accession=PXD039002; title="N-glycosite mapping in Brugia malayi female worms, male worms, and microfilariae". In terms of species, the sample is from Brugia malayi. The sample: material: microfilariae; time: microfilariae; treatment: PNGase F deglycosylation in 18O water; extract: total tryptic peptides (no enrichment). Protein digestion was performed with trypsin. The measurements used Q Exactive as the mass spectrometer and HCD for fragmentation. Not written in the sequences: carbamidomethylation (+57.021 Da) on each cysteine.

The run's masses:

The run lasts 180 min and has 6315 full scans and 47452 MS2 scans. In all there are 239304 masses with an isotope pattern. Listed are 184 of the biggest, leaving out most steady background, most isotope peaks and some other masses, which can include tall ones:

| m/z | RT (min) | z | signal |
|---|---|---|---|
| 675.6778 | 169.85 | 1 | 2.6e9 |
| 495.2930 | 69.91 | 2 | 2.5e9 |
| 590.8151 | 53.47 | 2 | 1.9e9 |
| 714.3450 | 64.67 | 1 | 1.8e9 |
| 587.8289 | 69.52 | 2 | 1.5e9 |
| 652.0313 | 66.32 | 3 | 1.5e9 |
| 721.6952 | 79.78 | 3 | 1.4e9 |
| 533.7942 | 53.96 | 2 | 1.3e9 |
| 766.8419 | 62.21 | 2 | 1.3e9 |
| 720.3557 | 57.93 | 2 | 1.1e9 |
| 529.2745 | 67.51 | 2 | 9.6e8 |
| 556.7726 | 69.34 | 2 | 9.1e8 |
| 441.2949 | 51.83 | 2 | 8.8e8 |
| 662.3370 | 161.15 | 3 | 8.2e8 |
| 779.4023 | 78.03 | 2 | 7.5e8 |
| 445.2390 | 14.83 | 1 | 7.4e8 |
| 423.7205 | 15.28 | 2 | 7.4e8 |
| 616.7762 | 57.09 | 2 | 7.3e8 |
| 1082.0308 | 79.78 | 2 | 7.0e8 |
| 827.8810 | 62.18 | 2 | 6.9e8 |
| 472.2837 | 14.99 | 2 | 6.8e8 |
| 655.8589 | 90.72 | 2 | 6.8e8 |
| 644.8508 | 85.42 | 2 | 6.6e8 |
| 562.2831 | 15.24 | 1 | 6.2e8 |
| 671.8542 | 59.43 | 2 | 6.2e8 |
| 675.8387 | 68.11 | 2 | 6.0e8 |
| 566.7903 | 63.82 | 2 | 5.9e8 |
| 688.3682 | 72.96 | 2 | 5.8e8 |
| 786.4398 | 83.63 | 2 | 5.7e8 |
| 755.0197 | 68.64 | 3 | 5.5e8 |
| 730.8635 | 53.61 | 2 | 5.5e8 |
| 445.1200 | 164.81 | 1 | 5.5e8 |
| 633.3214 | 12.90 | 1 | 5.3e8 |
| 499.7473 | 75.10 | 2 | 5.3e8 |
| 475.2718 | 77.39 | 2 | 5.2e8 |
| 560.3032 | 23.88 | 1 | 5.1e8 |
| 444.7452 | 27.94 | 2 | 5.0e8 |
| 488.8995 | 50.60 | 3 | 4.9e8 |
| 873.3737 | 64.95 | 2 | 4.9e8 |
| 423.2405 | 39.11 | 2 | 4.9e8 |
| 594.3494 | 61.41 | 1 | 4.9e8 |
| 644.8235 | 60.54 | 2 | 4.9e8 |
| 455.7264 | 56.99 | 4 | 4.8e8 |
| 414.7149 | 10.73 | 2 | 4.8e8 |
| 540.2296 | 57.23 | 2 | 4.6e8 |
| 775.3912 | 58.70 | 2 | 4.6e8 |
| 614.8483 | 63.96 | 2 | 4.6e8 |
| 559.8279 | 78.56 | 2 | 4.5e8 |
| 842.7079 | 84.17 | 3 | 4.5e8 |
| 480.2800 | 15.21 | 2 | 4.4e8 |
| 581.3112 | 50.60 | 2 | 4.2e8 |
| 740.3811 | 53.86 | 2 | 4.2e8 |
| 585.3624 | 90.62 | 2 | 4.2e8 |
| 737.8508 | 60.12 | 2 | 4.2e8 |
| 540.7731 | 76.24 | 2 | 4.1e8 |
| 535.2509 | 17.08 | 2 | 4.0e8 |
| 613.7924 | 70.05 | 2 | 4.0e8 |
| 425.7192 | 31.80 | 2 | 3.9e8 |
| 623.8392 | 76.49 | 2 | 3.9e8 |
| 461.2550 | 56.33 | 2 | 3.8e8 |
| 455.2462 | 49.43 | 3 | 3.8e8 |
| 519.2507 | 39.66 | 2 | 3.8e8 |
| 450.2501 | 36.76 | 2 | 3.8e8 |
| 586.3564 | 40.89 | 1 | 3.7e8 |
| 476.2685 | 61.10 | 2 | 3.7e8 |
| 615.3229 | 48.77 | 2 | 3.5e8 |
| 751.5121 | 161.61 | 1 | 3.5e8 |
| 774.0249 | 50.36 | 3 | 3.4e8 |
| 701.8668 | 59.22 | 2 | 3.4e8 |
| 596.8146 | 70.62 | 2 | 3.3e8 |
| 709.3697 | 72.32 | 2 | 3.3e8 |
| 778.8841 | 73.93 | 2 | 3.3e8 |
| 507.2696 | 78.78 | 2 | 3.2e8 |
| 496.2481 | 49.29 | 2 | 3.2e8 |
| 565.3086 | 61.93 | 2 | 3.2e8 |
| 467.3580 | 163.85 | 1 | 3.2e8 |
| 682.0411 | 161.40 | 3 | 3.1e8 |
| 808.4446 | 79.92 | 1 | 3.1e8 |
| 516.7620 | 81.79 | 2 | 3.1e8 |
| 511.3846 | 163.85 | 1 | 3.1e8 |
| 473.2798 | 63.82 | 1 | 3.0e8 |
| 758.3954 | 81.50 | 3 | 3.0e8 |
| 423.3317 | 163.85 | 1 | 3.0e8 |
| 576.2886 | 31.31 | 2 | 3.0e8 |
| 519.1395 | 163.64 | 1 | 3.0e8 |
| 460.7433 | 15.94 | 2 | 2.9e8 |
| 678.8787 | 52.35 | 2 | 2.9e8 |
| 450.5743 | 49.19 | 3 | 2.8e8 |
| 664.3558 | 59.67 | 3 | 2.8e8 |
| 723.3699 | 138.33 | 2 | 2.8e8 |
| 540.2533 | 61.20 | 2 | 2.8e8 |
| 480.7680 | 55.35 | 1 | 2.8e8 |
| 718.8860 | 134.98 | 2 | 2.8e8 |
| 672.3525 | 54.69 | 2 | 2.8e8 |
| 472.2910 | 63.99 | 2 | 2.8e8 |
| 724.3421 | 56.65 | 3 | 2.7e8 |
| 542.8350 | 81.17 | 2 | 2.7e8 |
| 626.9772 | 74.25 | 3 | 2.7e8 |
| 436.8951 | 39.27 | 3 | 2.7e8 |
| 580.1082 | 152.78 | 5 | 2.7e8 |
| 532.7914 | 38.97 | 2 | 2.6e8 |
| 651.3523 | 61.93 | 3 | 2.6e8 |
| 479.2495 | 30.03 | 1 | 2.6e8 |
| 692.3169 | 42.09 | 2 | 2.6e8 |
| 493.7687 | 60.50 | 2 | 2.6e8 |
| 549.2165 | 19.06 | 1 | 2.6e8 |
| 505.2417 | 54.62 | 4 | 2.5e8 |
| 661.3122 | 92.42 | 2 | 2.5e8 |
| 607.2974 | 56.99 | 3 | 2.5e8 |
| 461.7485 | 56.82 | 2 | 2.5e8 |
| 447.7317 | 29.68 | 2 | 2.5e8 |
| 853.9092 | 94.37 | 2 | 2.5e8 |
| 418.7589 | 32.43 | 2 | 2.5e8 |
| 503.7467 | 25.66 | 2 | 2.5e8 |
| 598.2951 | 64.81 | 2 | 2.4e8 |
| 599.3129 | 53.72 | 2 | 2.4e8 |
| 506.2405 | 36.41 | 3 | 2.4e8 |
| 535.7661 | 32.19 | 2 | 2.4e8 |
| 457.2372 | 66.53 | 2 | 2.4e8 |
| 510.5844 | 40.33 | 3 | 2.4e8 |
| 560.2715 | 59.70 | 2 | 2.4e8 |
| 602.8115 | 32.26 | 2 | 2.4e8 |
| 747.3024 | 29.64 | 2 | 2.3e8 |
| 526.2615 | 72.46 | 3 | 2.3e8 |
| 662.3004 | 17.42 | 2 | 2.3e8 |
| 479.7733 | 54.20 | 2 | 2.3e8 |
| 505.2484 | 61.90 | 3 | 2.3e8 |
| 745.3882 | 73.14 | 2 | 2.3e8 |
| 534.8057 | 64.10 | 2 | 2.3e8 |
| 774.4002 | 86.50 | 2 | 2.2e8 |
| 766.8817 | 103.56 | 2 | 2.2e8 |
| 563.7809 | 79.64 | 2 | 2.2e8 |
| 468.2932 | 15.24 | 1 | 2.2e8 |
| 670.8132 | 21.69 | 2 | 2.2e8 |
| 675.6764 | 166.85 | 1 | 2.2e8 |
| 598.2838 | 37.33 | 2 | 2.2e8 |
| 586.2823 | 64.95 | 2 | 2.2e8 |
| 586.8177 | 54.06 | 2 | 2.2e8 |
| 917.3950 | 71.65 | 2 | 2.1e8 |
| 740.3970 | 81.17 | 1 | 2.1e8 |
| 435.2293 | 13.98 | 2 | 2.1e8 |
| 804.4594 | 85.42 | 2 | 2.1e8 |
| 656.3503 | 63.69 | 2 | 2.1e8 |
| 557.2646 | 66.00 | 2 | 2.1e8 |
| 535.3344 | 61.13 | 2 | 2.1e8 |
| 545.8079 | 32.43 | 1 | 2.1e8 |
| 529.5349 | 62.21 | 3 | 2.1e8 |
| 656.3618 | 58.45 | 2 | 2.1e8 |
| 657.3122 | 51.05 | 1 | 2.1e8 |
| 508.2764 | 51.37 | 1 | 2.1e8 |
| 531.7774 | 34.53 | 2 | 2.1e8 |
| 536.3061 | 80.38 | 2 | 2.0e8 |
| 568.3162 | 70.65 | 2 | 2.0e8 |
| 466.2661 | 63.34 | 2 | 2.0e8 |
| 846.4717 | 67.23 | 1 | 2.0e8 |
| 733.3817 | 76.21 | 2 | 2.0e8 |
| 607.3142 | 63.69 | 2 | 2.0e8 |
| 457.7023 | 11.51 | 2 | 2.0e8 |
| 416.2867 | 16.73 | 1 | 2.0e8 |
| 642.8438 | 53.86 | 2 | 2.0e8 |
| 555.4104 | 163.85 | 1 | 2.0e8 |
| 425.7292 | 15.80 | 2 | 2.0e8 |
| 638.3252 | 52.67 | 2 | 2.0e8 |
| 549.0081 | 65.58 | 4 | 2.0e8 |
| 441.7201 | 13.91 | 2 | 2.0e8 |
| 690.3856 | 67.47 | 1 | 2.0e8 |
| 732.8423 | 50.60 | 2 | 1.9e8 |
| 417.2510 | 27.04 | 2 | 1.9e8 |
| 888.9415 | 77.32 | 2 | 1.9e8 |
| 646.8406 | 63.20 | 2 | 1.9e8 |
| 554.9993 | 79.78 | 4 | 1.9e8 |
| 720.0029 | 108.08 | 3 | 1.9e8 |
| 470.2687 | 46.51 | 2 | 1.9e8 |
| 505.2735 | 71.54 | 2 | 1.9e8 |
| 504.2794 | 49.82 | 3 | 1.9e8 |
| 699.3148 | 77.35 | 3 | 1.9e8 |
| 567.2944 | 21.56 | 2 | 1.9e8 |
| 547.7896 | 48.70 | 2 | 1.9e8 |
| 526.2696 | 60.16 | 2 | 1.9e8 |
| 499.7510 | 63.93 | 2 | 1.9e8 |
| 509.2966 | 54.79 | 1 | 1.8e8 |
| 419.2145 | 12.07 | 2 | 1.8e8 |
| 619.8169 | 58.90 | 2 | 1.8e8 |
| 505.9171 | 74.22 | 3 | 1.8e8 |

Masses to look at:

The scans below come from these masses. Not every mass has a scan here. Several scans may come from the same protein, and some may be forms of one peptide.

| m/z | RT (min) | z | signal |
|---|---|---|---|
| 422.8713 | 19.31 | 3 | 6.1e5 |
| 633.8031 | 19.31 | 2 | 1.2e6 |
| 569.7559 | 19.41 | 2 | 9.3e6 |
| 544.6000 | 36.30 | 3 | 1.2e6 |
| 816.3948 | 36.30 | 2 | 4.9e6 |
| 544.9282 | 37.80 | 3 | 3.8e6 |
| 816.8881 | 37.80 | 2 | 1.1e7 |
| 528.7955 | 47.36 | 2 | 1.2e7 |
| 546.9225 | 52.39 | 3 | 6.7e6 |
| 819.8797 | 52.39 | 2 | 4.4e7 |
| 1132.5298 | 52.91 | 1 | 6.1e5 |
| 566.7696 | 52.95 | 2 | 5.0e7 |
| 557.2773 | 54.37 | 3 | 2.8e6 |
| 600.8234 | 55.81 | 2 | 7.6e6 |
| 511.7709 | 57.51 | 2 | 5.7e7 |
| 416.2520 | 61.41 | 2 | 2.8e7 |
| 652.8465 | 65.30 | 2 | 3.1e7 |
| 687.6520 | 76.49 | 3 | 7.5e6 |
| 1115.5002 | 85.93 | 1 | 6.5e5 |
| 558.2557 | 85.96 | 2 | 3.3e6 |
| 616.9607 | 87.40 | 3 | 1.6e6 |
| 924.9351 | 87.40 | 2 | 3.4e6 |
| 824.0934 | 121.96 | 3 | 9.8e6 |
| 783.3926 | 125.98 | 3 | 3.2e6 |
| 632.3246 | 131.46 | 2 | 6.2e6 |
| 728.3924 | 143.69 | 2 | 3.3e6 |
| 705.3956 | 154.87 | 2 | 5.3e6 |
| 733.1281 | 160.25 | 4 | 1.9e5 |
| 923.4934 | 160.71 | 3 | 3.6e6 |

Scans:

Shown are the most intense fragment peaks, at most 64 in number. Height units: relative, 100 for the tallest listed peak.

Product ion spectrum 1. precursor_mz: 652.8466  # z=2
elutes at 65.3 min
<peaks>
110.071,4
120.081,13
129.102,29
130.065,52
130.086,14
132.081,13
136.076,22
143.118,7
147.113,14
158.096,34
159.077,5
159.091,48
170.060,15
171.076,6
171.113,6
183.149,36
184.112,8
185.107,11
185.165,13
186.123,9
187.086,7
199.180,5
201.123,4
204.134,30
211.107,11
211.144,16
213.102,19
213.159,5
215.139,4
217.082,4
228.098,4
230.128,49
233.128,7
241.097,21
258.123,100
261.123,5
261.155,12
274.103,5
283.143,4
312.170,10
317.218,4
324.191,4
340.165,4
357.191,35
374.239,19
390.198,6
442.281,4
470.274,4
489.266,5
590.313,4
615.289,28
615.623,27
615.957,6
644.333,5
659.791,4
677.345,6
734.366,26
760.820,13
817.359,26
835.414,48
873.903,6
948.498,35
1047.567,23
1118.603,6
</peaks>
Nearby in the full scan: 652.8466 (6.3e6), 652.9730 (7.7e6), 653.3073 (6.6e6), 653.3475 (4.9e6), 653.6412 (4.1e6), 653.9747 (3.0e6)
Peak labels:
- 147.113: y1 +K
- 204.134: y2 +G
- 317.218: y3 +I
- 374.239: y4 +G
- 489.266: y5 +D
- 590.313: y6 +T
- 677.345: y7 +S
- 734.366: y8 +G
- 835.414: y9 +T
- 948.498: y10 +I
- 1047.567: y11 +V
- 1118.603: y12 +A
- 258.123: b2 +WA
- 357.191: b3 +V
- 470.274: b4 +I
- 129.102: y1-H2O
- 130.086: y1-NH3
- 186.123: y2-H2O
- 230.128: a2
- 442.281: a4
- 644.333: precursor-NH3(2+)
- 143.118: AV-CO internal
- 159.077: TG internal
- 171.113: AV internal
- 185.165: VI-CO internal
- 213.159: VI internal
- 215.139: IT internal
- 217.082: TD internal
- 274.103: TDG internal
- 159.091: immonium W
Possible sequences:
1) WAVITGSTDGIGK, 99%

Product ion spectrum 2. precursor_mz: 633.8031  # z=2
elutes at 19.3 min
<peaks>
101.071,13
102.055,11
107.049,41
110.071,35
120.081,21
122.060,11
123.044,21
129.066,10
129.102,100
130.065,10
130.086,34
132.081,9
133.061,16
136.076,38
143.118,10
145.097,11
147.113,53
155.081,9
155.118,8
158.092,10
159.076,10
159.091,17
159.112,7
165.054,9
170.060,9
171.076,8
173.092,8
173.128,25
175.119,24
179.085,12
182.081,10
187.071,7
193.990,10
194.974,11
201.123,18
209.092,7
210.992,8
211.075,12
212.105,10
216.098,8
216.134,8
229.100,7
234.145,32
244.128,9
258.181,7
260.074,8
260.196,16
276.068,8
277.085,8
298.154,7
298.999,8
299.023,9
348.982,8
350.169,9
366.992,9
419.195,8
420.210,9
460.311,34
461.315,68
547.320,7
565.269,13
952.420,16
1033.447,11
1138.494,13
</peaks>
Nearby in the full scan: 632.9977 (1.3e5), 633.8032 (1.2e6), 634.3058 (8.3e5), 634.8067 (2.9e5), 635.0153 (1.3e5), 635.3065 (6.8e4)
Peak labels:
- 147.113: y1 +K
- 234.145: y2 +S
- 420.210: y4 +AD
- 952.420: y9
- 1138.494: y10 +W
- 1033.447: b9
- 129.102: y1-H2O
- 130.086: y1-NH3
- 216.134: y2-H2O
- 298.154: b2-NH3
- 101.071: immonium Q
- 159.091: immonium W
Possible sequences:
1) KWTSTQDADSK, 99%

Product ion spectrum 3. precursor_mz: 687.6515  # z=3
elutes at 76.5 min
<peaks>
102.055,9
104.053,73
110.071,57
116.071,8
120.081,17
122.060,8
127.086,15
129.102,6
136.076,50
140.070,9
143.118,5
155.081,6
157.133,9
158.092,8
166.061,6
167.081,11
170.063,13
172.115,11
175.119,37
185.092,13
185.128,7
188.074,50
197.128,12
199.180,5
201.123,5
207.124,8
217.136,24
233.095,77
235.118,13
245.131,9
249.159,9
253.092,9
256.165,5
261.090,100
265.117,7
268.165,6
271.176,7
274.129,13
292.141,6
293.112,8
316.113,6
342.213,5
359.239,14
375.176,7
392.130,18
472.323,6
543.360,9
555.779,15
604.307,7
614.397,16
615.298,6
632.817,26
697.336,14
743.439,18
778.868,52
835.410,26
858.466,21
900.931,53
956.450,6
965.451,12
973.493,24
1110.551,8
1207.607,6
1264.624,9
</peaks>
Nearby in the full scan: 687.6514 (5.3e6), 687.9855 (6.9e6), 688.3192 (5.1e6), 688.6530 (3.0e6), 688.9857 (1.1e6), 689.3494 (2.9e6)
Peak labels:
- 175.119: y1 +R
- 359.239: y3 +AI
- 472.323: y4 +I
- 543.360: y5 +A
- 614.397: y6 +A
- 743.439: y7 +E
- 858.466: y8 +D
- 973.493: y9 +D
- 1110.551: y10 +H
- 555.779: y10(2+)
- 1207.607: y11 +P
- 604.307: y11(2+)
- 1264.624: y12 +G
- 632.817: y12(2+)
- 697.336: y13(2+) +E
- 778.868: y14(2+) +Y
- 835.410: y15(2+) +L
- 900.931: y16(2+) +M
- 965.451: y17(2+) +E
- 261.090: b2 +ME
- 392.130: b3 +M
- 158.092: y1-NH3
- 271.176: y2-NH3
- 342.213: y3-NH3
- 233.095: a2
- 127.086: GP-CO internal
- 155.081: GP internal
- 157.133: AI-CO internal
- 185.128: AI internal
- 207.124: PH-CO internal
- 217.136: ML-CO internal
- 235.118: PH internal
- 245.131: ML internal
- 253.092: HD internal
- 256.165: AAI internal
- 265.117: YE-CO internal
- 292.141: GPH internal
- 293.112: YE internal
- 316.113: DEA internal
- 102.055: immonium E
- 104.053: immonium M
- 110.071: immonium H
- 136.076: immonium Y
Possible sequences:
1) MEMLYEGPHDDEAAIAIR, 99%

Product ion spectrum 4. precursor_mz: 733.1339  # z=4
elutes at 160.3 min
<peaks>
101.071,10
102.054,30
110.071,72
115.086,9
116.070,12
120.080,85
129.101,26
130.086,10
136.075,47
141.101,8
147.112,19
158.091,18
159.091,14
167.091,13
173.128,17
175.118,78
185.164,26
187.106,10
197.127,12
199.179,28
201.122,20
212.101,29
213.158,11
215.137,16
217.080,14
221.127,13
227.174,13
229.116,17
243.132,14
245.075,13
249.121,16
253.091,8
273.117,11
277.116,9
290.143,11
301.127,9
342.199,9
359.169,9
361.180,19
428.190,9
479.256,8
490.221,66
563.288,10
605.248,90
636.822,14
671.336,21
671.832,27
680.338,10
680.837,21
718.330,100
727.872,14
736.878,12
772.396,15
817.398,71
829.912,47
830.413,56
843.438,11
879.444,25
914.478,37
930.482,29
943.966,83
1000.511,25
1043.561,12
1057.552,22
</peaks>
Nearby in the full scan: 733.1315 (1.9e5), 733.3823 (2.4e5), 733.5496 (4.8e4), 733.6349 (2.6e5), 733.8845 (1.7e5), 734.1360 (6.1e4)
Peak labels:
- 175.118: y1 +R
- 290.143: y2 +D
- 361.180: y3 +A
- 490.221: y4 +E
- 605.248: y5 +D
- 718.330: y6 +L
- 817.398: y7 +V
- 930.482: y8 +L
- 1043.561: y9 +I
- 227.174: b2 +LI
- 342.199: b3 +D
- 479.256: b4 +H
- 843.438: b7 +LHN
- 914.478: b8 +A
- 563.288: b10(2+) +PN
- 636.822: b11(2+) +F
- 680.338: b12(2+) +S
- 736.878: b13(2+) +L
- 772.396: b14(2+) +A
- 829.912: b15(2+) +D
- 879.444: b16(2+) +V
- 943.966: b17(2+) +E
- 1000.511: b18(2+) +I
- 158.091: y1-NH3
- 273.117: y2-NH3
- 671.336: b12-H2O(2+)
- 727.872: b13-H2O(2+)
- 199.179: a2
- 173.128: SL-CO internal
- 185.164: LV-CO internal
- 201.122: SL internal
- 212.101: PN internal
- 213.158: LV internal
- 215.137: EI-CO internal
- 217.080: DE-CO internal
- 229.116: ID internal
- 243.132: EI internal
- 245.075: DE internal
- 253.091: DH internal
- 359.169: PNF internal
- 102.054: immonium E
- 110.071: immonium H
- 120.080: immonium F
- 671.832: b12-H2O(2+) M+1
- 830.413: b15(2+) M+1
Possible sequences:
1) LIDHLHNAPNFSLADVEILVLDEADR, 99%

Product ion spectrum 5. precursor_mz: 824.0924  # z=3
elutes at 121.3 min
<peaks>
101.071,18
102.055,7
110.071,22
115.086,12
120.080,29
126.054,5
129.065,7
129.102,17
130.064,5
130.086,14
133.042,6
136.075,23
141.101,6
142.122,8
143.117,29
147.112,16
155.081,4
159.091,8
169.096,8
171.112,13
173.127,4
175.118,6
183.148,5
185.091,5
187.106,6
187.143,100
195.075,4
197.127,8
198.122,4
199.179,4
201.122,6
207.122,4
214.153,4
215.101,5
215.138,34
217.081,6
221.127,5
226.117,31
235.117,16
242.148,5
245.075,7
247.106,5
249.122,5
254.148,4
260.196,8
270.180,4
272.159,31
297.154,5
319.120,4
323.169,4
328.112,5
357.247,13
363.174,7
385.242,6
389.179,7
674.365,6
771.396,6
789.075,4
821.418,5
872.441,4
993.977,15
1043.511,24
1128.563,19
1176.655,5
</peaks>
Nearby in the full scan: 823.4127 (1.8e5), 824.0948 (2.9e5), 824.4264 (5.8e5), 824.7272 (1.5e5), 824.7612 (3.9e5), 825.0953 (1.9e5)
Peak labels:
- 147.112: y1 +K
- 260.196: y2 +I
- 187.143: y3(2+) +I
- 1176.655: y10
- 821.418: y14(2+)
- 993.977: y17(2+) +DET
- 1043.511: y18(2+) +V
- 1128.563: y20(2+) +GI
- 215.138: b2 +TI
- 272.159: b3 +G
- 385.242: b4 +I
- 129.102: y1-H2O
- 130.086: y1-NH3
- 197.127: b2-H2O
- 254.148: b3-H2O
- 357.247: a4
- 143.117: IG-CO internal
- 171.112: IG internal
- 187.106: VD-CO internal
- 207.122: PH-CO internal
- 214.153: QL-CO internal
- 215.101: VD internal
- 217.081: DE-CO internal
- 235.117: PH internal
- 242.148: QL internal
- 245.075: DE internal
- 270.180: GIV internal
- 363.174: PHQ internal
- 101.071: immonium Q
- 102.055: immonium E
- 110.071: immonium H
- 120.080: immonium F
- 133.042: immonium C(cam)
Possible sequences:
1) TIGIVDETTGCFPHQLQAEIIK, 90%

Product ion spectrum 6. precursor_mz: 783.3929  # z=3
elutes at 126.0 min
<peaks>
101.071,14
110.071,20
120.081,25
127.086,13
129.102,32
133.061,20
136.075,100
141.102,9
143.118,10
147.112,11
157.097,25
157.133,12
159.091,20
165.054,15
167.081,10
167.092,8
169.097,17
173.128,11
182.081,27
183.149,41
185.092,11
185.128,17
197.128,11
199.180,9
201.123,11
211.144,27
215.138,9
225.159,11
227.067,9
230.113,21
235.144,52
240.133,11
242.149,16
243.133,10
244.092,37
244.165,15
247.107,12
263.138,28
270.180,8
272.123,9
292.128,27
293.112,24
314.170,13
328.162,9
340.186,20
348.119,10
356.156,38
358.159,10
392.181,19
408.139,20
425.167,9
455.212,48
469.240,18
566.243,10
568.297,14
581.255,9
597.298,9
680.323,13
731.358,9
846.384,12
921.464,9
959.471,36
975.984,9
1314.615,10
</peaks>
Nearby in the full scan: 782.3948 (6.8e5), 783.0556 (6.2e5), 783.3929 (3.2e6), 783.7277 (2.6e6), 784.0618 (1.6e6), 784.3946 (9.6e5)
Peak labels:
- 182.081: y1 +Y
- 425.167: y3 +DQ
- 581.255: y5 +GV
- 680.323: y6 +V
- 921.464: y9 +AGL
- 263.138: b2 +YV
- 392.181: b3 +E
- 731.358: b6 +PIE
- 846.384: b7 +D
- 959.471: b8 +I
- 1314.615: b12
- 292.128: y2-H2O
- 293.112: y2-NH3
- 408.139: y3-NH3
- 235.144: a2
- 242.149: IAG internal
- 270.180: GLV internal
- 272.123: GVD internal
- 340.186: EPI internal
- 356.156: PSGN internal
- 358.159: IED internal
- 455.212: PIED internal
- 469.240: PSGNI internal
- 568.297: PIEDI internal
- 101.071: immonium Q
- 136.075: immonium Y
Possible sequences:
1) YVEPIEDIPSGNIAGLVGVDQY, 99%

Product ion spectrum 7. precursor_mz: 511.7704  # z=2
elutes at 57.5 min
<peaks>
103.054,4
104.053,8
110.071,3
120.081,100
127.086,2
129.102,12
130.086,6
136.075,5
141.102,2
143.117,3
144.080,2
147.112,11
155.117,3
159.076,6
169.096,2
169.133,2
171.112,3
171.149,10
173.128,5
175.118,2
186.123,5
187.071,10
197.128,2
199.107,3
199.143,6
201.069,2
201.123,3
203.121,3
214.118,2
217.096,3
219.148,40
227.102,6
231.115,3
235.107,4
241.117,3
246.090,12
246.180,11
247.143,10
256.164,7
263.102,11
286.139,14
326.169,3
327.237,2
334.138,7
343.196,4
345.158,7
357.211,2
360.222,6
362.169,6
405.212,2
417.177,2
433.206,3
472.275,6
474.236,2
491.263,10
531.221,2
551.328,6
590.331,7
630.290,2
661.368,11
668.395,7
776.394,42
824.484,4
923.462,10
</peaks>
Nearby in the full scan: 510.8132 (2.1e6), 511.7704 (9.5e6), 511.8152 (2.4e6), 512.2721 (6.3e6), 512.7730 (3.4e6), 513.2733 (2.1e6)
Peak labels:
- 147.112: y1 +K
- 246.180: y2 +V
- 360.222: y3 +N
- 491.263: y4 +M
- 590.331: y5 +V
- 661.368: y6 +A
- 776.394: y7 +D
- 923.462: y8 +F
- 247.143: b2 +VF
- 362.169: b3 +D
- 433.206: b4 +A
- 129.102: y1-H2O
- 130.086: y1-NH3
- 343.196: y3-NH3
- 474.236: y4-NH3
- 219.148: a2
- 405.212: a4
- 143.117: AV-CO internal
- 159.076: DA-CO internal
- 171.112: AV internal
- 186.123: NV-CO internal
- 187.071: DA internal
- 203.121: VM-CO internal
- 214.118: NV internal
- 231.115: VM internal
- 235.107: FD-CO internal
- 246.090: MN internal
- 263.102: FD internal
- 286.139: DAV internal
- 334.138: FDA internal
- 345.158: VMN internal
- 417.177: DAVM internal
- 104.053: immonium M
- 120.081: immonium F
Possible sequences:
1) VFDAVMNVK, 99%

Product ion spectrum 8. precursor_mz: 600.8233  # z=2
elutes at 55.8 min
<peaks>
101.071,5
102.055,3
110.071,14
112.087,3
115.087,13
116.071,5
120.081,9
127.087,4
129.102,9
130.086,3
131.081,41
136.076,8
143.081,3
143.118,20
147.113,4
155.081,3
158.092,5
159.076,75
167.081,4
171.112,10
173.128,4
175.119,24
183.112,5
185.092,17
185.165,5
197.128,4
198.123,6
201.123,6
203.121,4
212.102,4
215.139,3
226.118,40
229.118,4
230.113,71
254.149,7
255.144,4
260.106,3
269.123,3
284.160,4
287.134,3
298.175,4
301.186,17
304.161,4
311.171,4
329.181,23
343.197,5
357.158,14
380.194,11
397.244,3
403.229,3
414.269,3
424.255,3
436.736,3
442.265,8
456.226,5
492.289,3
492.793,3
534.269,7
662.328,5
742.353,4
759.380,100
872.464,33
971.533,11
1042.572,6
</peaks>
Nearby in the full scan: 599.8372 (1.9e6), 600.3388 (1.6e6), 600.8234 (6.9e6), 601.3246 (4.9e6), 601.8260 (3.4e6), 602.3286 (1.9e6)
Peak labels:
- 175.119: y1 +R
- 304.161: y2 +E
- 403.229: y3 +V
- 534.269: y4 +M
- 662.328: y5 +Q
- 759.380: y6 +P
- 380.194: y6(2+)
- 872.464: y7 +L
- 436.736: y7(2+)
- 971.533: y8 +V
- 1042.572: y9 +A
- 159.076: b2 +SA
- 230.113: b3 +A
- 329.181: b4 +V
- 442.265: b5 +L
- 158.092: y1-NH3
- 287.134: y2-NH3
- 742.353: y6-NH3
- 212.102: b3-H2O
- 311.171: b4-H2O
- 424.255: b5-H2O
- 131.081: a2
- 301.186: a4
- 414.269: a5
- 115.087: AA-CO internal
- 143.081: AA internal
- 143.118: AV-CO internal
- 171.112: AV internal
- 198.123: PQ-CO internal
- 201.123: VE-CO internal
- 226.118: PQ internal
- 229.118: VE internal
- 260.106: QM internal
- 357.158: PQM internal
- 456.226: PQMV internal
- 101.071: immonium Q
- 102.055: immonium E
- 112.087: immonium R-NH3
Possible sequences:
1) SAAVLPQMVER, 99%

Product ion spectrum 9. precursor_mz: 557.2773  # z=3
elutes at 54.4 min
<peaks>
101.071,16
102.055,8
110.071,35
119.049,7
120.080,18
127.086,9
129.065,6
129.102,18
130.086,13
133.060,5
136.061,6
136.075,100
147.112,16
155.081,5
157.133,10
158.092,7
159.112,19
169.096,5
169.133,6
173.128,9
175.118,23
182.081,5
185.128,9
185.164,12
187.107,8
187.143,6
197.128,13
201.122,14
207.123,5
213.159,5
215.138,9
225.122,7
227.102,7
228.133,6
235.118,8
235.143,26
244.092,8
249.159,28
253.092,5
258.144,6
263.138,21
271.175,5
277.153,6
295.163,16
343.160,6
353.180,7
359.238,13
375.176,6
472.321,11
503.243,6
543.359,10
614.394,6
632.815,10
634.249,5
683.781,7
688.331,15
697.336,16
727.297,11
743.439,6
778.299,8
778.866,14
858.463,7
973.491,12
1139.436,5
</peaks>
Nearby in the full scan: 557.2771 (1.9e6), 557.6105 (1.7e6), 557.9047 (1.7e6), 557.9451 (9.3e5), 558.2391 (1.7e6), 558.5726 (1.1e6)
Against scan 3, this peptide measures about 391.12 Da lighter. Shared peaks include that scan's y4, y5, y6, y7, y8, y9, y12(2+) and y14(2+).
Peak labels:
- 175.118: y1 +R
- 359.238: y3 +AI
- 472.321: y4 +I
- 543.359: y5 +A
- 614.394: y6 +A
- 743.439: y7 +E
- 858.463: y8 +D
- 973.491: y9 +D
- 632.815: y12(2+) +GPH
- 778.866: y14(2+) +YE
- 277.153: b2 +LY
- 158.092: y1-NH3
- 271.175: y2-NH3
- 688.331: y13-H2O(2+)
- 249.159: a2
- 127.086: GP-CO internal
- 155.081: GP internal
- 157.133: AI-CO internal
- 185.128: AI internal
- 207.123: PH-CO internal
- 235.118: PH internal
- 253.092: HD internal
- 102.055: immonium E
- 110.071: immonium H
- 136.075: immonium Y
Possible sequences:
1) LYEGPHDDEAAIAIR, 99%

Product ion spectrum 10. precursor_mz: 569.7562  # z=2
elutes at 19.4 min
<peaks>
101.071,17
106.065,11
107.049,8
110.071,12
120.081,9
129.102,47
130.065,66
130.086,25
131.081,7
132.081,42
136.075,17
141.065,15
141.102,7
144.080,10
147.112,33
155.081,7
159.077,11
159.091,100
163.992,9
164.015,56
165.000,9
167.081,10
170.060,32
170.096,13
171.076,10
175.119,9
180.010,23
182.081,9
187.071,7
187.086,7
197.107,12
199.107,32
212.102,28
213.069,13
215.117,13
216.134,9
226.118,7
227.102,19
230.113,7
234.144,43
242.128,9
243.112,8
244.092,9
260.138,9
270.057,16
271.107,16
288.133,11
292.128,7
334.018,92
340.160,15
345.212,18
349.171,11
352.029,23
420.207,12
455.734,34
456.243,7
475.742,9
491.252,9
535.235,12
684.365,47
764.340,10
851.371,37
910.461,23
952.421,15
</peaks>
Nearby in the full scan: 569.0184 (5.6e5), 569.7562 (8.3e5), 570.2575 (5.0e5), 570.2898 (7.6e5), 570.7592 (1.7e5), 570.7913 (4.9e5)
Compared with scan 2, this peptide measures about 128.09 Da lighter. Shared peaks include scan 2's y1, y2, y4 and y9.
Peak labels:
- 147.112: y1 +K
- 234.144: y2 +S
- 349.171: y3 +D
- 420.207: y4 +A
- 535.235: y5 +D
- 764.340: y7 +TQ
- 851.371: y8 +S
- 952.421: y9 +T
- 288.133: b2 +WT
- 129.102: y1-H2O
- 130.086: y1-NH3
- 216.134: y2-H2O
- 260.138: a2
- 101.071: immonium Q
- 159.091: immonium W
Possible sequences:
1) WTSTQDADSK, 99%
Likely also present: ASAPEPNQPTK [z=2] - b2 159.077, b3 230.113, y3 345.212, y6 684.365, y8 910.461

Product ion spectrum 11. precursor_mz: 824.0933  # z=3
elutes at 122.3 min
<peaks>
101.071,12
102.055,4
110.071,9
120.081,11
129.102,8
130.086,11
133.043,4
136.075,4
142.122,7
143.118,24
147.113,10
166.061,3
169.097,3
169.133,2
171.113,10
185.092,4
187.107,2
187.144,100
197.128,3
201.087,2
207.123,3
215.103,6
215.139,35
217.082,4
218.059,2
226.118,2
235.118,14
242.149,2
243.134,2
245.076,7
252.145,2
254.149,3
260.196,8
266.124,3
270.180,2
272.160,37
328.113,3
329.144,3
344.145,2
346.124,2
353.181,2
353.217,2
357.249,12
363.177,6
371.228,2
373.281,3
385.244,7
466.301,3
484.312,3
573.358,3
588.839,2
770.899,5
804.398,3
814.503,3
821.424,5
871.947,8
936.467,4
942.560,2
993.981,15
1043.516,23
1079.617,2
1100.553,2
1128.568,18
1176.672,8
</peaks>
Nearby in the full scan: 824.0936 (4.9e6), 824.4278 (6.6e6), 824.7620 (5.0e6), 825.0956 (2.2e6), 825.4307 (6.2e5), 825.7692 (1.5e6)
The same precursor as scan 5. Recurring here: scan 5's y1, y2, y3(2+), y10, y14(2+), y17(2+), y18(2+) and y20(2+).
Peak labels:
- 147.113: y1 +K
- 260.196: y2 +I
- 373.281: y3 +I
- 187.144: y3(2+)
- 573.358: y5 +AE
- 814.503: y7 +LQ
- 942.560: y8 +Q
- 1079.617: y9 +H
- 1176.672: y10 +P
- 588.839: y10(2+)
- 770.899: y13(2+) +GCF
- 821.424: y14(2+) +T
- 871.947: y15(2+) +T
- 936.467: y16(2+) +E
- 993.981: y17(2+) +D
- 1043.516: y18(2+) +V
- 1128.568: y20(2+) +GI
- 215.139: b2 +TI
- 272.160: b3 +G
- 385.244: b4 +I
- 484.312: b5 +V
- 129.102: y1-H2O
- 130.086: y1-NH3
- 197.128: b2-H2O
- 254.149: b3-H2O
- 466.301: b5-H2O
- 357.249: a4
- 143.118: IG-CO internal
- 171.113: IG internal
- 187.107: VD-CO internal
- 201.087: AE internal
- 207.123: PH-CO internal
- 215.103: VD internal
- 217.082: DE-CO internal
- 218.059: GC internal
- 235.118: PH internal
- 242.149: QL internal
- 243.134: EI internal
- 245.076: DE internal
- 266.124: HQ internal
- 270.180: GIV internal
- 328.113: DET-H2O internal
- 329.144: QAE internal
- 344.145: VDE internal
- 346.124: DET internal
- 363.177: PHQ internal
- 101.071: immonium Q
- 102.055: immonium E
- 110.071: immonium H
- 120.081: immonium F
- 133.043: immonium C(cam)
Possible sequences:
1) TIGIVDETTGCFPHQLQAEIIK, 99%

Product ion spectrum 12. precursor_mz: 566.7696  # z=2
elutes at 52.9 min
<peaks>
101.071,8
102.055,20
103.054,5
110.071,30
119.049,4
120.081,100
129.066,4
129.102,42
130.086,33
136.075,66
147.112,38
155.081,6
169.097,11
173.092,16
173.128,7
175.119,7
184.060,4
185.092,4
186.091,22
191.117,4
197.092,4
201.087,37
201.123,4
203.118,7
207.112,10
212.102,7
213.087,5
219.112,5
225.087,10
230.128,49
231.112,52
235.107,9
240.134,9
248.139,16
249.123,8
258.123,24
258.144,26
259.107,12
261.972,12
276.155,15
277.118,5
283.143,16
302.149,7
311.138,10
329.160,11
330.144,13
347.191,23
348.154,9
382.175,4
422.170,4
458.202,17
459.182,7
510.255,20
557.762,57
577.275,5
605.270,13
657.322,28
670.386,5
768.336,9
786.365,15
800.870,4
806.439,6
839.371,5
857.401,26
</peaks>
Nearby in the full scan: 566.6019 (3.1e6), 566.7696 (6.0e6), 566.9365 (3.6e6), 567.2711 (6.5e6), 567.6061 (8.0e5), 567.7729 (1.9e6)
Peak labels:
- 147.112: y1 +K
- 276.155: y2 +E
- 347.191: y3 +A
- 510.255: y4 +Y
- 657.322: y5 +F
- 786.365: y6 +E
- 857.401: y7 +A
- 129.102: y1-H2O
- 130.086: y1-NH3
- 258.144: y2-H2O
- 258.123: b2-H2O
- 259.107: b2-NH3
- 330.144: b3-NH3
- 458.202: b4-H2O
- 459.182: b4-NH3
- 605.270: b5-H2O
- 768.336: b6-H2O
- 839.371: b7-H2O
- 101.071: a1
- 248.139: a2
- 557.762: precursor-H2O(2+)
- 173.092: AE-CO internal
- 191.117: FA-CO internal
- 201.087: AE internal
- 207.112: YA-CO internal
- 219.112: FA internal
- 235.107: YA internal
- 249.123: EF-CO internal
- 277.118: EF internal
- 283.143: FY-CO internal
- 311.138: FY internal
- 348.154: FAE internal
- 382.175: FYA internal
- 102.055: immonium E
- 120.081: immonium F
- 136.075: immonium Y
Possible sequences:
1) QFAEFYAEK, 99%

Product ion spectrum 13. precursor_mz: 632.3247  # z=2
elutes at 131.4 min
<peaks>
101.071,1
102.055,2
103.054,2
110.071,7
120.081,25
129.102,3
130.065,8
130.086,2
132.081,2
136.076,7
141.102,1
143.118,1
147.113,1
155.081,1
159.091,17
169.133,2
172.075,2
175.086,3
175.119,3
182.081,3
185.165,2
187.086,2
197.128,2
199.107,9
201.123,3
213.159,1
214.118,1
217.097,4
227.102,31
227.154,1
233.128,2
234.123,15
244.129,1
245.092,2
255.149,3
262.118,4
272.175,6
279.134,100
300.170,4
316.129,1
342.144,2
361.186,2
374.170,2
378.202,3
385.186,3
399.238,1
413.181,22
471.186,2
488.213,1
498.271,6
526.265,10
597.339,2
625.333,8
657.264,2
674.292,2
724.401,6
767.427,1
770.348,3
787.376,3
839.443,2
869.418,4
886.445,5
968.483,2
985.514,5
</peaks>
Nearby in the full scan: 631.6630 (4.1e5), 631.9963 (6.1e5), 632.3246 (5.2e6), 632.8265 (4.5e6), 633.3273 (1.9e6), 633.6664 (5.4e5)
Peak labels:
- 182.081: y1 +Y
- 279.134: y2 +P
- 378.202: y3 +V
- 262.118: b2 +NF
- 488.213: b4 +PE
- 674.292: b5 +W
- 787.376: b6 +I
- 886.445: b7 +V
- 985.514: b8 +V
- 245.092: b2-NH3
- 342.144: b3-NH3
- 471.186: b4-NH3
- 657.264: b5-NH3
- 770.348: b6-NH3
- 869.418: b7-NH3
- 968.483: b8-NH3
- 234.123: a2
- 169.133: VP-CO internal
- 185.165: IV-CO internal
- 197.128: VP internal
- 199.107: PE-CO internal
- 213.159: IV internal
- 227.102: PE internal
- 272.175: WI-CO internal
- 300.170: WI internal
- 316.129: EW internal
- 374.170: FPE internal
- 399.238: WIV internal
- 413.181: PEW internal
- 526.265: PEWI internal
- 625.333: PEWIV internal
- 724.401: PEWIVV internal
- 102.055: immonium E
- 120.081: immonium F
- 136.076: immonium Y
- 159.091: immonium W
Possible sequences:
1) NFPEWIVVPY, 99%

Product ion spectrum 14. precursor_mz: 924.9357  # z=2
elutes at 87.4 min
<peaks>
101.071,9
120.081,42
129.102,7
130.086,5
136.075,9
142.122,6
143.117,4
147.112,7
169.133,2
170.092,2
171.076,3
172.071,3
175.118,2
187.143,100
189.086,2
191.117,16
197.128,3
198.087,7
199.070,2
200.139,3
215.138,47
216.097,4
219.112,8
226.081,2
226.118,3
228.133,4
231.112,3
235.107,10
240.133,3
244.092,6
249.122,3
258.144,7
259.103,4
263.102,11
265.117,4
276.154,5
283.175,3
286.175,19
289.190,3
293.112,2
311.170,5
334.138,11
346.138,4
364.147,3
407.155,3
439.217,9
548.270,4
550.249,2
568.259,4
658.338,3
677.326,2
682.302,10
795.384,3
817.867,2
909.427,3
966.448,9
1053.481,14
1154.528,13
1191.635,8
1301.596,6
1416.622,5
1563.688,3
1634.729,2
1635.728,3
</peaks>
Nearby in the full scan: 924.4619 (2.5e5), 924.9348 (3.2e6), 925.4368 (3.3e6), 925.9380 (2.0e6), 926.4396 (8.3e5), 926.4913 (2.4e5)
Peak labels:
- 147.112: y1 +K
- 276.154: y2 +E
- 439.217: y3 +Y
- 568.259: y4 +E
- 682.302: y5 +N
- 795.384: y6 +I
- 909.427: y7 +N
- 966.448: y8 +G
- 1053.481: y9 +S
- 1154.528: y10 +T
- 1301.596: y11 +F
- 1416.622: y12 +D
- 1563.688: y13 +F
- 1634.729: y14 +A
- 817.867: y14(2+)
- 215.138: b2 +TI
- 286.175: b3 +A
- 548.270: b5 +FD
- 129.102: y1-H2O
- 130.086: y1-NH3
- 258.144: y2-H2O
- 550.249: y4-H2O
- 197.128: b2-H2O
- 677.326: b6-H2O
- 187.143: a2
- 171.076: TS-H2O internal
- 172.071: GN internal
- 189.086: TS internal
- 191.117: AF-CO internal
- 200.139: NI-CO internal
- 216.097: NE-CO internal
- 219.112: AF internal
- 226.081: NE-H2O internal
- 228.133: NI internal
- 231.112: FT-H2O internal
- 235.107: FD-CO internal
- 244.092: NE internal
- 249.122: FT internal
- 259.103: SGN internal
- 263.102: FD internal
- 265.117: EY-CO internal
- 293.112: EY internal
- 334.138: AFD internal
- 346.138: DFT-H2O internal
- 364.147: DFT internal
- 407.155: NEY internal
- 120.081: immonium F
- 136.075: immonium Y
- 1635.728: y14 M+1
Possible sequences:
1) TIAFDFTSGNINEYEK, 99%

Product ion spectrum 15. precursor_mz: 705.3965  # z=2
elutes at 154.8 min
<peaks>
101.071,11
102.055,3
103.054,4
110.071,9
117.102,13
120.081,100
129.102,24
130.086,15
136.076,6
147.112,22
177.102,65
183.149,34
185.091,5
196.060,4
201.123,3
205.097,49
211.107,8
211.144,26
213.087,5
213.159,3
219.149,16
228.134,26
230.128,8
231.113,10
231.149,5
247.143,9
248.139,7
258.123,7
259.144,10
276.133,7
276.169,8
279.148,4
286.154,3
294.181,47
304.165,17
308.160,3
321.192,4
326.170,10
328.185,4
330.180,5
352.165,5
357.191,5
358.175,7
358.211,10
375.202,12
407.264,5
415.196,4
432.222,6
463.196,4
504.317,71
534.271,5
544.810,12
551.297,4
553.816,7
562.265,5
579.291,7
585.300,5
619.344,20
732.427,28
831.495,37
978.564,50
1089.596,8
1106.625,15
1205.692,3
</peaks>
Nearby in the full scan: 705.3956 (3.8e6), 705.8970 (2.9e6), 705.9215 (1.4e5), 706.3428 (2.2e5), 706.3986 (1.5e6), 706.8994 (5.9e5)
Peak labels:
- 147.112: y1 +K
- 294.181: y2 +F
- 407.264: y3 +I
- 504.317: y4 +P
- 619.344: y5 +D
- 732.427: y6 +L
- 831.495: y7 +V
- 978.564: y8 +F
- 1106.625: y9 +Q
- 553.816: y9(2+)
- 1205.692: y10 +V
- 205.097: b2 +GF
- 304.165: b3 +V
- 432.222: b4 +Q
- 579.291: b5 +F
- 129.102: y1-H2O
- 130.086: y1-NH3
- 1089.596: y9-NH3
- 544.810: y9-H2O(2+)
- 286.154: b3-H2O
- 415.196: b4-NH3
- 562.265: b5-NH3
- 177.102: a2
- 276.169: a3
- 551.297: a5
- 183.149: PI-CO internal
- 185.091: DP-CO internal
- 211.144: PI internal
- 213.087: DP internal
- 213.159: VL internal
- 219.149: FV-CO internal
- 228.134: VQ internal
- 247.143: FV internal
- 248.139: QF-CO internal
- 276.133: QF internal
- 326.170: LDP internal
- 328.185: VLD internal
- 358.211: PIF internal
- 375.202: FVQ internal
- 101.071: immonium Q
- 120.081: immonium F
Possible sequences:
1) GFVQFVLDPIFK, 99%

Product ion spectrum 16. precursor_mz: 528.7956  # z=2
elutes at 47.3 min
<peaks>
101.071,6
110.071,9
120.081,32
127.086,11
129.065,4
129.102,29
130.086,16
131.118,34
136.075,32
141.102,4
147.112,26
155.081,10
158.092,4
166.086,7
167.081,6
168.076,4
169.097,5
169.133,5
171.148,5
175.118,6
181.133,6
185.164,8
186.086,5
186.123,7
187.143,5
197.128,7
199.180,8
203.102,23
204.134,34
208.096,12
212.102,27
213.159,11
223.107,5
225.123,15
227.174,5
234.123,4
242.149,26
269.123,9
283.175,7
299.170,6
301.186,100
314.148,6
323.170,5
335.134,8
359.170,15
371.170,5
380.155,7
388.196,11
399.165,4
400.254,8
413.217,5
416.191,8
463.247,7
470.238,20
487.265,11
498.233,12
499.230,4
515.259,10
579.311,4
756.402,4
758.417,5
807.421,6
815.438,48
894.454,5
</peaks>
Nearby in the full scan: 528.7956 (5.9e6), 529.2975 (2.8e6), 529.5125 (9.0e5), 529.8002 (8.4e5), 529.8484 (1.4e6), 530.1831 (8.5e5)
Peak labels:
- 147.112: y1 +K
- 204.134: y2 +G
- 301.186: y3 +P
- 400.254: y4 +V
- 758.417: y7 +PNF
- 815.438: y8 +G
- 242.149: b2 +IQ
- 299.170: b3 +G
- 756.402: b7
- 129.102: y1-H2O
- 130.086: y1-NH3
- 186.123: y2-H2O
- 283.175: y3-H2O
- 225.123: b2-NH3
- 269.123: GPN internal
- 359.170: PNF internal
- 416.191: GPNF internal
- 101.071: immonium Q
- 120.081: immonium F
Possible sequences:
1) IQGPNFVPGK, 99%

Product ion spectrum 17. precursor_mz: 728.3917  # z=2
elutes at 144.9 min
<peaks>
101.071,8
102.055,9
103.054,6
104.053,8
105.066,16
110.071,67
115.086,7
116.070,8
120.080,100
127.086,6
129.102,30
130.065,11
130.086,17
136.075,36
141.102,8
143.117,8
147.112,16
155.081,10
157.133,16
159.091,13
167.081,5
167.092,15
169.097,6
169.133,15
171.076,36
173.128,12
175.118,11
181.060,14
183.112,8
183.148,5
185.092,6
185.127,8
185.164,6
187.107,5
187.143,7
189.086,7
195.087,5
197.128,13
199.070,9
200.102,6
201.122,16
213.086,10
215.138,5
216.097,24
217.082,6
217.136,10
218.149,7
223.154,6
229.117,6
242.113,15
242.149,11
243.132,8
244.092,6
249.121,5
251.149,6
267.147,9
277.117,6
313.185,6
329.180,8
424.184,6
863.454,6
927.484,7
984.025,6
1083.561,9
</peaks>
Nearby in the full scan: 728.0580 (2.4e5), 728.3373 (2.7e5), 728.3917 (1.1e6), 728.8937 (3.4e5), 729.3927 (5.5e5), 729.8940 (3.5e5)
Peak labels:
- 147.112: y1 +K
- 218.149: y2 +A
- 1083.561: y9
- 189.086: b2 +ST
- 129.102: y1-H2O
- 130.086: y1-NH3
- 201.122: y2-NH3
- 329.180: y3-H2O
- 171.076: b2-H2O
- 242.113: b3-H2O
- 424.184: FFE internal
- 102.055: immonium E
- 120.080: immonium F
Possible sequences:
1) STAISLFFELEAK, 60%

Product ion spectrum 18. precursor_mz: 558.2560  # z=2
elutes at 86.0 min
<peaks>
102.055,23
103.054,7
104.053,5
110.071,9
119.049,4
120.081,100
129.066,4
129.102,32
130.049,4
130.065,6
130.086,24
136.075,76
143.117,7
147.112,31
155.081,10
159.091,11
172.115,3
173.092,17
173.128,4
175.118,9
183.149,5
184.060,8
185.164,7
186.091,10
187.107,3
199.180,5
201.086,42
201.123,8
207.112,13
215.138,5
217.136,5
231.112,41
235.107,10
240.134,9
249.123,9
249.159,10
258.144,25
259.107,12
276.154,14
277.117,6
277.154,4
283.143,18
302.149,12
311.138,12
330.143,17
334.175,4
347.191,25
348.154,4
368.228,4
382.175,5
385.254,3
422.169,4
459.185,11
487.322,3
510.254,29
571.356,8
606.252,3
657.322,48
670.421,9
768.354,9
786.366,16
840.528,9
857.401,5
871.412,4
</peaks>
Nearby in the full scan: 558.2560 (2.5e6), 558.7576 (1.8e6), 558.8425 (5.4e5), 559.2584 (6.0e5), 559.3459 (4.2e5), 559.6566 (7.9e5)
Compared with scan 12, the neutral mass is about 17.03 Da lighter. Shared peaks include that scan's y1, y2, y3, y4, y5, y6 and y7.
Peak labels:
- 147.112: y1 +K
- 276.154: y2 +E
- 347.191: y3 +A
- 510.254: y4 +Y
- 657.322: y5 +F
- 786.366: y6 +E
- 857.401: y7 +A
- 259.107: b2 +[Gln->pyro-Glu]-QF
- 330.143: b3 +A
- 459.185: b4 +E
- 606.252: b5 +F
- 129.102: y1-H2O
- 130.086: y1-NH3
- 258.144: y2-H2O
- 768.354: y6-H2O
- 231.112: a2
- 302.149: a3
- 173.092: AE-CO internal
- 201.086: AE internal
- 207.112: YA-CO internal
- 235.107: YA internal
- 249.123: EF-CO internal
- 277.117: EF internal
- 283.143: FY-CO internal
- 311.138: FY internal
- 348.154: FAE internal
- 382.175: FYA internal
- 102.055: immonium E
- 120.081: immonium F
- 136.075: immonium Y
Possible sequences:
1) [Gln->pyro-Glu]-QFAEFYAEK, 99%

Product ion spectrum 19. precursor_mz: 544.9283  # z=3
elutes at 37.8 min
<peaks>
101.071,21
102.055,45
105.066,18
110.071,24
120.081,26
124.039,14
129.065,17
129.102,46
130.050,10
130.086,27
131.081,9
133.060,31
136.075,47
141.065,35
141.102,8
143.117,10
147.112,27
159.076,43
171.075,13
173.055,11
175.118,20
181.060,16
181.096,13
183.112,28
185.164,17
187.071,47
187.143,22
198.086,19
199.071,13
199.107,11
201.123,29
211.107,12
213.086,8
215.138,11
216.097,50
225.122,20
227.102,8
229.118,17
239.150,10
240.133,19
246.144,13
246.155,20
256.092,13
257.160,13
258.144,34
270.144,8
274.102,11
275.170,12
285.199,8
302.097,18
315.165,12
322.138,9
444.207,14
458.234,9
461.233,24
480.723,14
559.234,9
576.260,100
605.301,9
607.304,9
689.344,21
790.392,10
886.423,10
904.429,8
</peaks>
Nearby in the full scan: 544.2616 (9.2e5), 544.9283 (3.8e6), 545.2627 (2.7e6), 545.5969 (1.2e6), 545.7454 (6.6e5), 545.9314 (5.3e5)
Peak labels:
- 147.112: y1 +K
- 275.170: y2 +Q
- 461.233: y4 +GE
- 576.260: y5 +N[Deamidated]
- 689.344: y6 +I
- 790.392: y7 +T
- 904.429: y8 +N
- 187.071: b2 +GE
- 274.102: b3 +S
- 129.102: y1-H2O
- 130.086: y1-NH3
- 257.160: y2-H2O
- 258.144: y2-NH3
- 444.207: y4-NH3
- 559.234: y5-NH3
- 886.423: y8-H2O
- 607.304: y11-H2O(2+)
- 256.092: b3-H2O
- 159.076: a2
- 302.097: N[Deamidated]GE internal
- 315.165: SQV internal
- 101.071: immonium Q
- 102.055: immonium E
Possible sequences:
1) GESQVEVNTIN[Deamidated]GEQK, 99%

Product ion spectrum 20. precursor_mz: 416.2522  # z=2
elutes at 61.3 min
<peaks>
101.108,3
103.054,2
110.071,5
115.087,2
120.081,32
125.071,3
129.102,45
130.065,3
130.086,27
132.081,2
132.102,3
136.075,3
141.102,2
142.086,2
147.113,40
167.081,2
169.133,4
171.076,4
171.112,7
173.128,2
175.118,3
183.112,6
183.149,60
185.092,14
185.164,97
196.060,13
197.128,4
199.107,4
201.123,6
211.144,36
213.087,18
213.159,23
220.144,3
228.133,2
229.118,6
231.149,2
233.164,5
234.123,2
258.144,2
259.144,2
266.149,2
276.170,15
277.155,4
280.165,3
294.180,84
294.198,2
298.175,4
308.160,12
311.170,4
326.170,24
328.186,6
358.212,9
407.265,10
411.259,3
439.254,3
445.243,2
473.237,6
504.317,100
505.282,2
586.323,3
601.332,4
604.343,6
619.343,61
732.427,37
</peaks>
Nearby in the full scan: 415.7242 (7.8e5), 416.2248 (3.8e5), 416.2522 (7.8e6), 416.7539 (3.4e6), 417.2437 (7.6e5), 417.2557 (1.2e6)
Relative to scan 15, this peptide measures about 578.29 Da lighter. The peaks in common include that scan's y1, y2, y3, y4, y5 and y6.
Peak labels:
- 147.113: y1 +K
- 294.180: y2 +F
- 407.265: y3 +I
- 504.317: y4 +P
- 619.343: y5 +D
- 732.427: y6 +L
- 213.159: b2 +VL
- 328.186: b3 +D
- 129.102: y1-H2O
- 130.086: y1-NH3
- 276.170: y2-H2O
- 277.155: y2-NH3
- 601.332: y5-H2O
- 185.164: a2
- 183.149: PI-CO internal
- 185.092: DP-CO internal
- 201.123: LD-CO internal
- 211.144: PI internal
- 213.087: DP internal
- 229.118: LD internal
- 326.170: LDP internal
- 358.212: PIF internal
- 439.254: LDPI internal
- 473.237: DPIF internal
- 101.108: immonium K
- 120.081: immonium F
Possible sequences:
1) VLDPIFK, 99%

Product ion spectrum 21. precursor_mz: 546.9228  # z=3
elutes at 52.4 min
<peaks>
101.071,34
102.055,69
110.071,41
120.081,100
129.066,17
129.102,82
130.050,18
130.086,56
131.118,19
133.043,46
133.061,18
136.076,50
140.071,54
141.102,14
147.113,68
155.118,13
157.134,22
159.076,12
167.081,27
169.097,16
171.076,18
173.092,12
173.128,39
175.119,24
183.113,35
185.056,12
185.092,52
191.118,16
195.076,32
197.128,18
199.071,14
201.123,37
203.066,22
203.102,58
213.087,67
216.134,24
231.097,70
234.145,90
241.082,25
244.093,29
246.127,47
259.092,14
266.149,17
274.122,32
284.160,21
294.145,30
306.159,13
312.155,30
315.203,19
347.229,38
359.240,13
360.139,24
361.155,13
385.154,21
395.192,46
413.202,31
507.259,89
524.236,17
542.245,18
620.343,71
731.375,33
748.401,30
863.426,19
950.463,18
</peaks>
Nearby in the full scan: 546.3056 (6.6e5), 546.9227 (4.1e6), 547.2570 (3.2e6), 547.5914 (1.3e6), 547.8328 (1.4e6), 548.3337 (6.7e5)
Peak labels:
- 147.113: y1 +K
- 234.145: y2 +S
- 347.229: y3 +L
- 507.259: y4 +C
- 620.343: y5 +L
- 748.401: y6 +Q
- 863.426: y7 +D
- 950.463: y8 +S
- 231.097: b2 +ET
- 129.102: y1-H2O
- 130.086: y1-NH3
- 216.134: y2-H2O
- 731.375: y6-NH3
- 213.087: b2-H2O
- 312.155: b3-H2O
- 413.202: b4-H2O
- 542.245: b5-H2O
- 102.055: a1
- 203.102: a2
- 173.128: TV-CO internal
- 183.113: TV-H2O internal
- 185.056: SD-H2O internal
- 201.123: TV internal
- 203.066: SD internal
- 241.082: EE-H2O internal
- 244.093: DQ internal
- 246.127: LC-CO internal
- 259.092: EE internal
- 274.122: LC internal
- 360.139: TEE internal
- 361.155: CLS internal
- 101.071: immonium Q
- 133.043: immonium C(cam)
Possible sequences:
1) ETVTEESDQLCLSK, 99%

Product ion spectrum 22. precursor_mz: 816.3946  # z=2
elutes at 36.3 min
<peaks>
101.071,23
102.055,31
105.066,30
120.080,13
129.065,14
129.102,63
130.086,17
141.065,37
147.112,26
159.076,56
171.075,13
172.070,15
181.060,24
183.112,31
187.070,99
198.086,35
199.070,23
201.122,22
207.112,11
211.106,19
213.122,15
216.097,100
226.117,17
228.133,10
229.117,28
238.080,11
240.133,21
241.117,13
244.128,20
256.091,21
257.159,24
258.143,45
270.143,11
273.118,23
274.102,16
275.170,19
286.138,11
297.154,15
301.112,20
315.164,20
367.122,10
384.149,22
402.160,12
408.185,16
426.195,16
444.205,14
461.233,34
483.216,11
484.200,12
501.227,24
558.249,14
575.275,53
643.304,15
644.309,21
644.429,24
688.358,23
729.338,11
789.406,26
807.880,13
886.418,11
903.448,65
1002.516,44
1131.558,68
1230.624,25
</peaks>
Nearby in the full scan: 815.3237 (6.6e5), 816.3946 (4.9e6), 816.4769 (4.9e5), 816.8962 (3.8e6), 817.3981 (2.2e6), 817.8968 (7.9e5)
Relative to scan 19, the neutral mass is about 0.99 Da lighter. The peaks in common include that scan's b2, b3, y1, y2 and y4. Moved by the same mass: scan 19's y5 to 575.275, y6 to 688.358, y7 to 789.406, y8 to 903.448.
Peak labels:
- 147.112: y1 +K
- 275.170: y2 +Q
- 461.233: y4 +GE
- 575.275: y5 +N
- 688.358: y6 +I
- 789.406: y7 +T
- 903.448: y8 +N
- 1002.516: y9 +V
- 1131.558: y10 +E
- 1230.624: y11 +V
- 187.070: b2 +GE
- 274.102: b3 +S
- 402.160: b4 +Q
- 501.227: b5 +V
- 729.338: b7 +EV
- 129.102: y1-H2O
- 130.086: y1-NH3
- 257.159: y2-H2O
- 258.143: y2-NH3
- 444.205: y4-NH3
- 558.249: y5-NH3
- 886.418: y8-NH3
- 256.091: b3-H2O
- 384.149: b4-H2O
- 483.216: b5-H2O
- 484.200: b5-NH3
- 159.076: a2
- 807.880: precursor-NH3(2+)
- 172.070: NG internal
- 198.086: SQ-H2O internal
- 201.122: VE-CO internal
- 211.106: VE-H2O internal
- 216.097: SQ internal
- 228.133: QV internal
- 229.117: VE internal
- 297.154: SQV-H2O internal
- 301.112: NGE internal
- 315.164: SQV internal
- 101.071: immonium Q
- 102.055: immonium E
Possible sequences:
1) GESQVEVNTINGEQK, 99%

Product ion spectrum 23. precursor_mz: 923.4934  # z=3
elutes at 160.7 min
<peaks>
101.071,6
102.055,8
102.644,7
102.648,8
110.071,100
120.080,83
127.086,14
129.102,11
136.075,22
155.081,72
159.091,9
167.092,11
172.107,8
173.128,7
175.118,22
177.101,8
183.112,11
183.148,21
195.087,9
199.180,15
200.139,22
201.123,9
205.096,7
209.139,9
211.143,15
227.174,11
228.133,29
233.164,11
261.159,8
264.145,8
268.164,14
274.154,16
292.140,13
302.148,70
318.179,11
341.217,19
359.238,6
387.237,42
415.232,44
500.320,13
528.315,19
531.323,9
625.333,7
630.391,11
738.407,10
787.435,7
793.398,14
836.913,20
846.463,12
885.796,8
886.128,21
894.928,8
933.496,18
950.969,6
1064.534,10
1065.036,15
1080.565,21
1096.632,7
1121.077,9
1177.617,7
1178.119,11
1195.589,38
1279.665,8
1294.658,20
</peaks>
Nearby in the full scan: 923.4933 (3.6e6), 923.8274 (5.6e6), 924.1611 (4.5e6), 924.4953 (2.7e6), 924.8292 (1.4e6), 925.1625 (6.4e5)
Peak labels:
- 175.118: y1 +R
- 359.238: y3 +AL
- 531.323: y5 +TA
- 630.391: y6 +V
- 846.463: y8 +SE
- 933.496: y9 +S
- 1080.565: y10 +F
- 1195.589: y11 +D
- 1294.658: y12 +V
- 793.398: y15(2+) +PGH
- 836.913: y16(2+) +S
- 950.969: y18(2+) +ID
- 1064.534: y20(2+) +NL
- 1121.077: y21(2+) +I
- 1177.617: y22(2+) +L
- 1279.665: y24(2+) +GF
- 885.796: y25(3+) +P
- 211.143: b2 +LP
- 268.164: b3 +G
- 415.232: b4 +F
- 528.315: b5 +L
- 1096.632: b10
- 787.435: b15(2+)
- 183.148: a2
- 387.237: a4
- 500.320: a5
- 127.086: PG-CO internal
- 155.081: PG internal
- 167.092: GH-CO internal
- 173.128: VT-CO internal
- 177.101: GF-CO internal
- 183.112: VT-H2O internal
- 195.087: GH internal
- 199.180: LI-CO internal
- 200.139: IN-CO internal
- 201.123: VT internal
- 205.096: GF internal
- 227.174: LI internal
- 228.133: IN internal
- 233.164: FL-CO internal
- 261.159: FL internal
- 292.140: PGH internal
- 302.148: PGF internal
- 318.179: GFL internal
- 341.217: LIN internal
- 102.055: immonium E
- 110.071: immonium H
- 120.080: immonium F
- 886.128: y25(3+) M+1
- 1065.036: y20(2+) M+1
- 1178.119: y22(2+) M+1
Possible sequences:
1) LPGFLINLIDSPGHVDFSSEVTAALR, 99%

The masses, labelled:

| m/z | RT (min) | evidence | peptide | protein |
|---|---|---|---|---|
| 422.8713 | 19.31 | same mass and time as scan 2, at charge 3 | KWTSTQDADSK | bma-eef-2 |
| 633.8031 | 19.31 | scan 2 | KWTSTQDADSK | bma-eef-2 |
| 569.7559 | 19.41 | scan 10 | WTSTQDADSK | bma-eef-2 |
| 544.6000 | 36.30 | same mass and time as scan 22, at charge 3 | GESQVEVNTINGEQK | bma-eef-2 |
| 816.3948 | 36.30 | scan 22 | GESQVEVNTINGEQK | bma-eef-2 |
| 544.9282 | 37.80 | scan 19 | GESQVEVNTIN[Deamidated]GEQK | bma-eef-2 |
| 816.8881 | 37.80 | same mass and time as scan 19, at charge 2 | GESQVEVNTIN[Deamidated]GEQK | bma-eef-2 |
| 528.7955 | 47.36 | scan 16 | IQGPNFVPGK | bma-eef-2 |
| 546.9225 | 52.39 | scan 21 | ETVTEESDQLCLSK | bma-eef-2 |
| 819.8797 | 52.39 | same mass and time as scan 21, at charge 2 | ETVTEESDQLCLSK | bma-eef-2 |
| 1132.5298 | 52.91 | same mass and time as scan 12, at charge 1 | QFAEFYAEK | bma-eef-2 |
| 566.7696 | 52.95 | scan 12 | QFAEFYAEK | bma-eef-2 |
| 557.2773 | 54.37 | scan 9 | LYEGPHDDEAAIAIR | bma-eef-2 |
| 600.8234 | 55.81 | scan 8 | SAAVLPQMVER | Bm2004 (A0A0H5SPE4) |
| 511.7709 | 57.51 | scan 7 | VFDAVMNVK | bma-eef-2 |
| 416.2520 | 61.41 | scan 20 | VLDPIFK | bma-eef-2 |
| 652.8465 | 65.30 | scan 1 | WAVITGSTDGIGK | Bm2004 (A0A0H5SPE4) |
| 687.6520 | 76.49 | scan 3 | MEMLYEGPHDDEAAIAIR | bma-eef-2 |
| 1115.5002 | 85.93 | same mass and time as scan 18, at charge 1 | [Gln->pyro-Glu]-QFAEFYAEK | bma-eef-2 |
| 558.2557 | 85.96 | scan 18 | [Gln->pyro-Glu]-QFAEFYAEK | bma-eef-2 |
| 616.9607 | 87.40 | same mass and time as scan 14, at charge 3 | TIAFDFTSGNINEYEK | Bm2004 (A0A0H5SPE4) |
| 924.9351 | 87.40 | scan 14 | TIAFDFTSGNINEYEK | Bm2004 (A0A0H5SPE4) |
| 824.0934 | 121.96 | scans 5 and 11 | TIGIVDETTGCFPHQLQAEIIK | Bm2004 (A0A0H5SPE4) |
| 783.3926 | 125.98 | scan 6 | YVEPIEDIPSGNIAGLVGVDQY | bma-eef-2 |
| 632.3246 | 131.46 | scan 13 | NFPEWIVVPY | Bm2004 (A0A0H5SPE4) |
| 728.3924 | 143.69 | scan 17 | STAISLFFELEAK (uncertain) | bma-eef-2, if the peptide is right |
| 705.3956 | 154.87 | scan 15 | GFVQFVLDPIFK | bma-eef-2 |
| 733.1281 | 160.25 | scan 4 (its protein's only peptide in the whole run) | LIDHLHNAPNFSLADVEILVLDEADR | RNA helicase (A0A8L7TF68) (rests on one peptide) |
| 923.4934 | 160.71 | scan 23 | LPGFLINLIDSPGHVDFSSEVTAALR | bma-eef-2 |

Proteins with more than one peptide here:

- Scans 1, 5, 8, 11, 13 and 14: 5 peptides of Bm2004 (Bm2004, A0A0H5SPE4). These scans cover residues 49-61, 101-116, 169-179 and 262-293 of its 317 residues.
- Scans 2, 3, 6, 7, 9, 10, 12, 15, 16, 18, 19, 20, 21, 22 and 23: 13 peptides of BMA-EEF-2 (bma-eef-2, A0A0H5S693). These scans cover residues 91-105, 107-132, 238-246, 270-280, 282-302, 363-380, 423-432, 451-472 and 575-588 of its 852 residues. Scan 17 may belong here too.